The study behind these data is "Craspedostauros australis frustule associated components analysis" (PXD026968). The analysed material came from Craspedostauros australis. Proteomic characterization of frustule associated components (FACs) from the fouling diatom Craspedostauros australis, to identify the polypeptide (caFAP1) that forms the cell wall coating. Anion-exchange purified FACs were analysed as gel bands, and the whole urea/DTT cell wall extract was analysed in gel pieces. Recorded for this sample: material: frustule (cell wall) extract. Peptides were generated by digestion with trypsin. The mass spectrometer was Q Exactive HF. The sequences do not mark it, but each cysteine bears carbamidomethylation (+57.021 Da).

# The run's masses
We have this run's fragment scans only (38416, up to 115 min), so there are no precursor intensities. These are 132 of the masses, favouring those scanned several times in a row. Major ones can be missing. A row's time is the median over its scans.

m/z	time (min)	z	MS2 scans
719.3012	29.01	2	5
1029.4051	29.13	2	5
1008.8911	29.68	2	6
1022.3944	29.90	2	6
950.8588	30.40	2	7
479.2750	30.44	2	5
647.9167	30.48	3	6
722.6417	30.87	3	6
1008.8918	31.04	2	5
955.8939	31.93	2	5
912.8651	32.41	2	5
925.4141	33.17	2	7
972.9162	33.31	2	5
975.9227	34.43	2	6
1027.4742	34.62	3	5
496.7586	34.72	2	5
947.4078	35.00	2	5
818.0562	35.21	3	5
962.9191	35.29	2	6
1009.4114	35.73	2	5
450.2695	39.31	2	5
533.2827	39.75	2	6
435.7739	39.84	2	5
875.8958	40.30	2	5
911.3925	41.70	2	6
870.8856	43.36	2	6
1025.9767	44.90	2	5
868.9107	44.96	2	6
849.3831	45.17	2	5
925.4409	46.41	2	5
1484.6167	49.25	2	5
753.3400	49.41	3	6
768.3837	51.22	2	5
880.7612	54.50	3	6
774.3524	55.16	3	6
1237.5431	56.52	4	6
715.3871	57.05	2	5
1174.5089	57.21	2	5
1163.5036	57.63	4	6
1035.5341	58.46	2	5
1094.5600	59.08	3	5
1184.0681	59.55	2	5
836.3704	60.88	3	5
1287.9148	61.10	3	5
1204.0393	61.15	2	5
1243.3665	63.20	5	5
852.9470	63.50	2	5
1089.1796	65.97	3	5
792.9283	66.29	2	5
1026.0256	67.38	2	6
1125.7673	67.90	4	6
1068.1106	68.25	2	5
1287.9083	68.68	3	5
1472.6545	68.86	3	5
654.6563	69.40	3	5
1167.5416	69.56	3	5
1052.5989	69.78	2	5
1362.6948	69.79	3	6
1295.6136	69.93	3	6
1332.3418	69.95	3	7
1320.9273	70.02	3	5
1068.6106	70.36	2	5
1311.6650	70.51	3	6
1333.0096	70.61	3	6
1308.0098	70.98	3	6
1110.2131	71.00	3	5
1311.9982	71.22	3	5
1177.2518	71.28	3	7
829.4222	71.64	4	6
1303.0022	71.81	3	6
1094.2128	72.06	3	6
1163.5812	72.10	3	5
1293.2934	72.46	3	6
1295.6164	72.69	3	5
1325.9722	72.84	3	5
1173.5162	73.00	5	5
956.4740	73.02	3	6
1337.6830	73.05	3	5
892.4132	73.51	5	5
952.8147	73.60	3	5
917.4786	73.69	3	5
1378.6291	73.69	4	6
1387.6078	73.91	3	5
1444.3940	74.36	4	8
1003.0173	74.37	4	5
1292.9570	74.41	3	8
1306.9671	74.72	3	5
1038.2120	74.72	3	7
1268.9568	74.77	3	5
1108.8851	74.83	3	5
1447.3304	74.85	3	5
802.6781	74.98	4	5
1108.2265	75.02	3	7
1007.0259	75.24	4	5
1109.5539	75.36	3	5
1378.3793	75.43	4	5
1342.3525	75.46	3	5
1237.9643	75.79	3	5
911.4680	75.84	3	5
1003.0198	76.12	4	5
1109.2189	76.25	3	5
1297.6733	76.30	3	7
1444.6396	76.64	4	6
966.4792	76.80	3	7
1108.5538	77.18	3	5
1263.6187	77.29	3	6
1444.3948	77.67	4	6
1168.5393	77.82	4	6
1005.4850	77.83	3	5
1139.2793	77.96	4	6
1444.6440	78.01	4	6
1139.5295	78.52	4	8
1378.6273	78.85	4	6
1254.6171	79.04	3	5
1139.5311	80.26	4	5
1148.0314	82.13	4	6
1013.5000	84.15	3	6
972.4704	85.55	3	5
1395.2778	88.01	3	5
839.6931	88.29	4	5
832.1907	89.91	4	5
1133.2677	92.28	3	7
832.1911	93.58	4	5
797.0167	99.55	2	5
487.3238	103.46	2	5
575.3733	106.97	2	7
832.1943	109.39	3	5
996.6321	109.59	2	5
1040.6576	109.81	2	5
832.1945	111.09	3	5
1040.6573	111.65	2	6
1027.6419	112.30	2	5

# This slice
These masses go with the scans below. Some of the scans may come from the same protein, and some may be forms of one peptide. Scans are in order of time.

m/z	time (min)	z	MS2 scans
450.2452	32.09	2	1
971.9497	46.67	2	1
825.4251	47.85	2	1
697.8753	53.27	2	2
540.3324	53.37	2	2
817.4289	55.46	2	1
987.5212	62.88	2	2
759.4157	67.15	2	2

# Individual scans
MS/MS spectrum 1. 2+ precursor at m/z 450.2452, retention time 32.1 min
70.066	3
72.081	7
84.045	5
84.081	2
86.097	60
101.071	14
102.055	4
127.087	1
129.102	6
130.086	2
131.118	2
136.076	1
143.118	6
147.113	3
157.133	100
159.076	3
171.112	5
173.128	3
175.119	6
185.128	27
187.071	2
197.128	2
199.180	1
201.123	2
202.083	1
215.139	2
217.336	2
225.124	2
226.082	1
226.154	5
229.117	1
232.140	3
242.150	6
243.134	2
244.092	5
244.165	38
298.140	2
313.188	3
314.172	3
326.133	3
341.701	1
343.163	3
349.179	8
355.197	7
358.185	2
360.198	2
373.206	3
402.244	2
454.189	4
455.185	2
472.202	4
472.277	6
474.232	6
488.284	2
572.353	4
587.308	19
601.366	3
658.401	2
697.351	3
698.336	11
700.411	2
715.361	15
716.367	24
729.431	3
Peak annotations: 147.113 (y1 +K) | 244.165 (y2 +P) | 373.206 (y3 +E) | 472.277 (y4 +V) | 587.308 (y5 +D) | 715.361 (y6 +Q) | 358.185 (y6++) | 185.128 (b2 +AL) | 313.188 (b3 +Q) | 129.102 (y1-H2O) | 130.086 (y1-NH3) | 226.154 (y2-H2O) | 355.197 (y3-H2O) | 697.351 (y6-H2O) | 698.336 (y6-NH3) | 349.179 (y6-H2O++) | 157.133 (a2) | 201.123 (int VE-CO) | 229.117 (int VE) | 242.150 (int LQ) | 244.092 (int QD) | 343.163 (int QDV) | 472.202 (int QDVE) | 70.066 (immonium P) | 72.081 (immonium V) | 84.045 (immonium E-H2O) | 84.081 (immonium K-NH3) | 86.097 (immonium L/I) | 101.071 (immonium Q) | 102.055 (immonium E)
Interpretation: ALQDVEPK 0.99
Protein: Vesicle-fusing ATPase (CAUS1442_LOCUS7966, A0A7R9WX02)

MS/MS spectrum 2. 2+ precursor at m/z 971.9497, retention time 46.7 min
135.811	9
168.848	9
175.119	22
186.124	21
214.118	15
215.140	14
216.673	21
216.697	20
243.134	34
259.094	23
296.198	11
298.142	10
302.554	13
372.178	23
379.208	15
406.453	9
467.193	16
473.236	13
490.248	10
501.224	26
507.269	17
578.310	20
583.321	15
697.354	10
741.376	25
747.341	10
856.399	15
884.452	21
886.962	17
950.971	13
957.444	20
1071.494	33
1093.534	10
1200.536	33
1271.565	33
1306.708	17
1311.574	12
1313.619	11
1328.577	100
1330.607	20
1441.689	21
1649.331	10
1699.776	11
Peak annotations: 175.119 (y1 +R) | 379.208 (y3 +GF) | 507.269 (y5 +GA) | 578.310 (y6 +A) | 741.376 (y7 +Y) | 856.399 (y8 +D) | 957.444 (y9 +T) | 1071.494 (y10 +N) | 1200.536 (y11 +E) | 1271.565 (y12 +A) | 1328.577 (y13 +G) | 1441.689 (y14 +L) | 1699.776 (y16 +EE) | 243.134 (b2 +IE) | 372.178 (b3 +E) | 501.224 (b4 +E) | 490.248 (y5-NH3) | 1311.574 (y13-NH3) | 215.140 (a2) | 259.094 (int EE)
Interpretation: IEEELGAENTDYAGAGFR selected as M+1 0.99
Protein: phosphopyruvate hydratase (CAUS1442_LOCUS7348, A0A7R9WWA1)

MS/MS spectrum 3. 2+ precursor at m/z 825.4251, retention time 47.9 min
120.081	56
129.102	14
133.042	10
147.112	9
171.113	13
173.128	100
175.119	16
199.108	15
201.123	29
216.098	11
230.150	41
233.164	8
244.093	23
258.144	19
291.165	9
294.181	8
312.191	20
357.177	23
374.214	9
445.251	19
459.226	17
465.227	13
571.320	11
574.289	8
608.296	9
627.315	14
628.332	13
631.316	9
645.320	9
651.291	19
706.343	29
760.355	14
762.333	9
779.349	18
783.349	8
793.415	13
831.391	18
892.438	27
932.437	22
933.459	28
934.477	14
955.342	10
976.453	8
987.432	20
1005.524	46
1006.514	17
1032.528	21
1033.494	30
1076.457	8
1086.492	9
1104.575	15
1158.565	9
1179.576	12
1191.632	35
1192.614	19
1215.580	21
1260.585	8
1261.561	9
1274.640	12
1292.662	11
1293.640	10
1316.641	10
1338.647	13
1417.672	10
Peak annotations: 147.112 (y1 +K) | 291.165 (y3 +SG) | 465.227 (y5 +SS) | 651.291 (y7 +GE) | 779.349 (y8 +Q) | 892.438 (y9 +L) | 1005.524 (y10 +L) | 1104.575 (y11 +V) | 1191.632 (y12 +S) | 1338.647 (y13 +M(+15.99)) | 199.108 (b2 +TP) | 312.191 (b3 +L) | 459.226 (b4 +M(+15.99)) | 645.320 (b6 +SV) | 129.102 (y1-H2O) | 762.333 (y8-NH3) | 294.181 (b3-H2O) | 627.315 (b6-H2O) | 171.113 (a2)
Interpretation: TPLM(+15.99)SVLLQGESSSGK 0.99
Protein: Vesicle-fusing ATPase (CAUS1442_LOCUS7966, A0A7R9WX02)

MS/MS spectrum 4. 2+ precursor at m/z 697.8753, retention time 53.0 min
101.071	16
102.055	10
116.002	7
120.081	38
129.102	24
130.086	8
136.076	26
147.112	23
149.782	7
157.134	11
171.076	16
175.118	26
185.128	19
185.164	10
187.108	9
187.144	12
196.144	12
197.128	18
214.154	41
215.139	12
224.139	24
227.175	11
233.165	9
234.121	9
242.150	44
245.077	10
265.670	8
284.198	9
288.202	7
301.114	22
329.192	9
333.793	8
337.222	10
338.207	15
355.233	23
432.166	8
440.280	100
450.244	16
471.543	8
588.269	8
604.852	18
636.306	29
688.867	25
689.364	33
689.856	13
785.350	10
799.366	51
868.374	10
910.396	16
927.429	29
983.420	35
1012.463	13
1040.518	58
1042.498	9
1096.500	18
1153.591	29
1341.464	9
Peak annotations: 175.118 (y1 +R) | 450.244 (y3 +FQ) | 636.306 (y5 +AD) | 799.366 (y6 +Y) | 927.429 (y7 +Q) | 1040.518 (y8 +L) | 1153.591 (y9 +I) | 242.150 (b2 +QL) | 355.233 (b3 +I) | 910.396 (y7-NH3) | 224.139 (b2-H2O) | 337.222 (b3-H2O) | 338.207 (b3-NH3) | 101.071 (a1) | 214.154 (a2) | 688.867 (precursor-H2O++) | 689.364 (precursor-NH3++) | 227.175 (int LI) | 120.081 (immonium F) | 136.076 (immonium Y)
Interpretation: QLILQYADFQR 0.99
Protein: Vesicle-fusing ATPase (CAUS1442_LOCUS7966, A0A7R9WX02)

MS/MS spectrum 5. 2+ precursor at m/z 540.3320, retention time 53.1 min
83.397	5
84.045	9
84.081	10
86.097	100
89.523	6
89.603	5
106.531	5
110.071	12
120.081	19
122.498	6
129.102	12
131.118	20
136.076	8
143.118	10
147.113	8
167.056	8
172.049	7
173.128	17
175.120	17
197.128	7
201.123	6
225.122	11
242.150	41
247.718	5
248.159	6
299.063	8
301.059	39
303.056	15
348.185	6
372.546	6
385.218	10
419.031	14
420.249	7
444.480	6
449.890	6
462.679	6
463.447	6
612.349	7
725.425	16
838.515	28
Peak annotations: 147.113 (y1 +K) | 248.159 (y2 +T) | 385.218 (y3 +H) | 612.349 (y5 +NI) | 725.425 (y6 +L) | 838.515 (y7 +I) | 242.150 (b2 +LQ) | 129.102 (y1-H2O) | 225.122 (b2-NH3) | 84.045 (immonium Q-NH3) | 84.081 (immonium K-NH3) | 86.097 (immonium L/I) | 110.071 (immonium H)
Interpretation: LQILNIHTK 0.99
Protein: Vesicle-fusing ATPase (CAUS1442_LOCUS7966, A0A7R9WX02)

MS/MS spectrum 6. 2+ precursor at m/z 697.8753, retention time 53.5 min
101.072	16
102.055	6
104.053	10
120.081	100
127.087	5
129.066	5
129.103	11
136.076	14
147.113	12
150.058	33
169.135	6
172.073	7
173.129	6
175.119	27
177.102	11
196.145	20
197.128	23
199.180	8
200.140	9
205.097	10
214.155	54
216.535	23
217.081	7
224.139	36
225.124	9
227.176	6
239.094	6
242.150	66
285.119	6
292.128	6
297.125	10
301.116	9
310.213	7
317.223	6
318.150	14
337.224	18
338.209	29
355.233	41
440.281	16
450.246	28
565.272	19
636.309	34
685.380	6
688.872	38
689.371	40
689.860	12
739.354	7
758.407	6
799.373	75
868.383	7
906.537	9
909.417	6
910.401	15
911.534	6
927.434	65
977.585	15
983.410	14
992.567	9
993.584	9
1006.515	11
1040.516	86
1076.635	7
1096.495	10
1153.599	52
Same precursor as scan 4. The peaks in common include that scan's b3, y1, y3, y5, y6, y7, y8 and y9.
Peak annotations: 175.119 (y1 +R) | 450.246 (y3 +FQ) | 565.272 (y4 +D) | 636.309 (y5 +A) | 799.373 (y6 +Y) | 927.434 (y7 +Q) | 1040.516 (y8 +L) | 1153.599 (y9 +I) | 242.150 (b2 +QL) | 355.233 (b3 +I) | 909.417 (y7-H2O) | 910.401 (y7-NH3) | 224.139 (b2-H2O) | 225.124 (b2-NH3) | 337.224 (b3-H2O) | 338.209 (b3-NH3) | 101.072 (a1) | 214.155 (a2) | 688.872 (precursor-H2O++) | 199.180 (int LI-CO) | 227.176 (int LI) | 292.128 (int QY) | 120.081 (immonium F) | 136.076 (immonium Y) | 689.371 (precursor-H2O++ M+1)
Interpretation: QLILQYADFQR 0.99
Protein: Vesicle-fusing ATPase (CAUS1442_LOCUS7966, A0A7R9WX02)

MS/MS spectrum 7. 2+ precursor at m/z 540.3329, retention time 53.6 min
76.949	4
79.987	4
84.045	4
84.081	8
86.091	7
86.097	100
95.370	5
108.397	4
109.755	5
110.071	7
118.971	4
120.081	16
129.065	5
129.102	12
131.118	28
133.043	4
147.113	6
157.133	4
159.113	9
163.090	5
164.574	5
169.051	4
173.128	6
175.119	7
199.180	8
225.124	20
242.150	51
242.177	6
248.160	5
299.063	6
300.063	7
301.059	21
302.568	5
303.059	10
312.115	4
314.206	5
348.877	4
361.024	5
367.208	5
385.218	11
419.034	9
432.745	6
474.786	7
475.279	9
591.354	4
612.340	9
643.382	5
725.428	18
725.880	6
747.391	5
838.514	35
Same precursor as scan 5. Recurring here: scan 5's b2, y1, y2, y3, y5, y6 and y7.
Peak annotations: 147.113 (y1 +K) | 248.160 (y2 +T) | 385.218 (y3 +H) | 612.340 (y5 +NI) | 725.428 (y6 +L) | 838.514 (y7 +I) | 242.150 (b2 +LQ) | 129.102 (y1-H2O) | 367.208 (y3-H2O) | 474.786 (y8-H2O++) | 475.279 (y8-NH3++) | 225.124 (b2-NH3) | 84.045 (immonium Q-NH3) | 84.081 (immonium K-NH3) | 86.097 (immonium L/I) | 110.071 (immonium H)
Interpretation: LQILNIHTK 0.98
Protein: Vesicle-fusing ATPase (CAUS1442_LOCUS7966, A0A7R9WX02)

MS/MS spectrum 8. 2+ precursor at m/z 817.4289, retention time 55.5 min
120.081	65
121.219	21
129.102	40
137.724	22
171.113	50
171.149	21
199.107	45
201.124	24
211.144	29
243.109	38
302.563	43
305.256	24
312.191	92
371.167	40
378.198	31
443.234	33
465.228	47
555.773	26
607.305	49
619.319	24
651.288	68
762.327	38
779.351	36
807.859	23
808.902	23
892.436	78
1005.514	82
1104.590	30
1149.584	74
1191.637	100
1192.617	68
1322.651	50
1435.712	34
Relative to scan 3, this peptide measures about 15.99 Da lighter. The peaks in common include that scan's b3, y5, y7, y8, y9, y10, y11 and y12. Moved by the same mass: scan 3's b4 to 443.234, y13 to 1322.651.
Peak annotations: 378.198 (y4) | 465.228 (y5 +S) | 651.288 (y7 +GE) | 779.351 (y8 +Q) | 892.436 (y9 +L) | 1005.514 (y10 +L) | 1104.590 (y11 +V) | 1191.637 (y12 +S) | 1322.651 (y13 +M) | 199.107 (b2 +TP) | 312.191 (b3 +L) | 443.234 (b4 +M) | 129.102 (y1-H2O) | 762.327 (y8-NH3) | 171.113 (a2) | 808.902 (precursor-NH3++) | 211.144 (int PL)
Interpretation: TPLMSVLLQGESSSGK 0.99
Protein: Vesicle-fusing ATPase (CAUS1442_LOCUS7966, A0A7R9WX02)

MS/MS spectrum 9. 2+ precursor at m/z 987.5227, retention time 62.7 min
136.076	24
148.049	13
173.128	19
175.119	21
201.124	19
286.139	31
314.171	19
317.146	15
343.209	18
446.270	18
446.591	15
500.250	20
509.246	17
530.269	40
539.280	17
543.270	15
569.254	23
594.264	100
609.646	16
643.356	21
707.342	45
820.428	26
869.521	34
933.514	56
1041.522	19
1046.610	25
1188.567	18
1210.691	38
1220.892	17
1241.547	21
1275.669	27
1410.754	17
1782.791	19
Peak annotations: 175.119 (y1 +R) | 594.264 (y5) | 707.342 (y6 +I) | 820.428 (y7 +L) | 933.514 (y8 +L) | 1046.610 (y9 +I) | 286.139 (b3 +IDG) | 1041.522 (b10) | 530.269 (y5-CH4SO) | 869.521 (y8-CH4SO) | 1210.691 (y11-CH4SO) | 569.254 (b6-H2O) | 201.124 (a2)
Interpretation: IDGVDSLNNILLIGM(+15.99)TNR 0.90
Protein: Vesicle-fusing ATPase (CAUS1442_LOCUS7966, A0A7R9WX02)

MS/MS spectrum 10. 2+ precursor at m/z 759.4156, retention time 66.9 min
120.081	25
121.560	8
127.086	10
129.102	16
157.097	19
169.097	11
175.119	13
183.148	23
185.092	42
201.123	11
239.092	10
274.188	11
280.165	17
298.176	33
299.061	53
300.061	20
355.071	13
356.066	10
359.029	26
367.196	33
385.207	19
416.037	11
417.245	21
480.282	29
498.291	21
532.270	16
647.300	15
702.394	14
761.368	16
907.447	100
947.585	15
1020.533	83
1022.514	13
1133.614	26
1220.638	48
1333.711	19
Peak annotations: 175.119 (y1 +R) | 417.245 (y3 +IE) | 532.270 (y4 +D) | 647.300 (y5 +D) | 907.447 (y7 +FI) | 1020.533 (y8 +I) | 1133.614 (y9 +L) | 1220.638 (y10 +S) | 185.092 (b2 +SP) | 298.176 (b3 +L) | 385.207 (b4 +S) | 498.291 (b5 +L) | 280.165 (b3-H2O) | 367.196 (b4-H2O) | 480.282 (b5-H2O) | 157.097 (a2) | 201.123 (int LS) | 120.081 (immonium F)
Interpretation: SPLSLIFIDDIER 0.99
Protein: Vesicle-fusing ATPase (CAUS1442_LOCUS7966, A0A7R9WX02)

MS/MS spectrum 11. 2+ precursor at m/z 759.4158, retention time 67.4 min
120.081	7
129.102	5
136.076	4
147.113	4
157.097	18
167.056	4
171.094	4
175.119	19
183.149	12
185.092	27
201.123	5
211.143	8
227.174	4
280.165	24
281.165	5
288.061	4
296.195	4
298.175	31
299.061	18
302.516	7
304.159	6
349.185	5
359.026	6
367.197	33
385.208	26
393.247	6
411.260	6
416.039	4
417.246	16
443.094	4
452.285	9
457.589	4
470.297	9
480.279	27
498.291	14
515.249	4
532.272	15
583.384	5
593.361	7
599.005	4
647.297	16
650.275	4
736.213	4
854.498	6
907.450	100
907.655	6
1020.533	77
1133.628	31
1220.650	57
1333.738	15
The same precursor as scan 10. Shared peaks include scan 10's y1, y3, y4, y5, y7, y8, y9 and y10.
Peak annotations: 175.119 (y1 +R) | 304.159 (y2 +E) | 417.246 (y3 +I) | 532.272 (y4 +D) | 647.297 (y5 +D) | 907.450 (y7 +FI) | 1020.533 (y8 +I) | 1133.628 (y9 +L) | 1220.650 (y10 +S) | 1333.738 (y11 +L) | 185.092 (b2 +SP) | 298.175 (b3 +L) | 385.208 (b4 +S) | 498.291 (b5 +L) | 515.249 (y4-NH3) | 280.165 (b3-H2O) | 367.197 (b4-H2O) | 480.279 (b5-H2O) | 593.361 (b6-H2O) | 157.097 (a2) | 470.297 (a5) | 183.149 (int PL-CO) | 201.123 (int LS) | 211.143 (int PL) | 227.174 (int LI) | 411.260 (int PLSL) | 120.081 (immonium F)
Interpretation: SPLSLIFIDDIER 0.99
Protein: Vesicle-fusing ATPase (CAUS1442_LOCUS7966, A0A7R9WX02)

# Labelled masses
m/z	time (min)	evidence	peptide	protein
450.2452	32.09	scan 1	ALQDVEPK	Vesicle-fusing ATPase (A0A7R9WX02)
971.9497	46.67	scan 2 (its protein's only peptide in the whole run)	IEEELGAENTDYAGAGFR selected as M+1	phosphopyruvate hydratase (A0A7R9WWA1) (rests on one peptide)
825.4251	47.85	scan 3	TPLM(+15.99)SVLLQGESSSGK	Vesicle-fusing ATPase (A0A7R9WX02)
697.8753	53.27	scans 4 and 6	QLILQYADFQR	Vesicle-fusing ATPase (A0A7R9WX02)
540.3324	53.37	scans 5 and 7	LQILNIHTK	Vesicle-fusing ATPase (A0A7R9WX02)
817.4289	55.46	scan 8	TPLMSVLLQGESSSGK	Vesicle-fusing ATPase (A0A7R9WX02)
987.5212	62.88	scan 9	IDGVDSLNNILLIGM(+15.99)TNR	Vesicle-fusing ATPase (A0A7R9WX02)
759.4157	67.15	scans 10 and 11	SPLSLIFIDDIER	Vesicle-fusing ATPase (A0A7R9WX02)

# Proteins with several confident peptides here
- Scans 1, 3, 4, 5, 6, 7, 8, 9, 10 and 11: 6 peptides of Vesicle-fusing ATPase (CAUS1442_LOCUS7966, A0A7R9WX02). These scans cover residues 314-331, 360-368, 428-446, 489-504 and 550-562 of its 694 residues.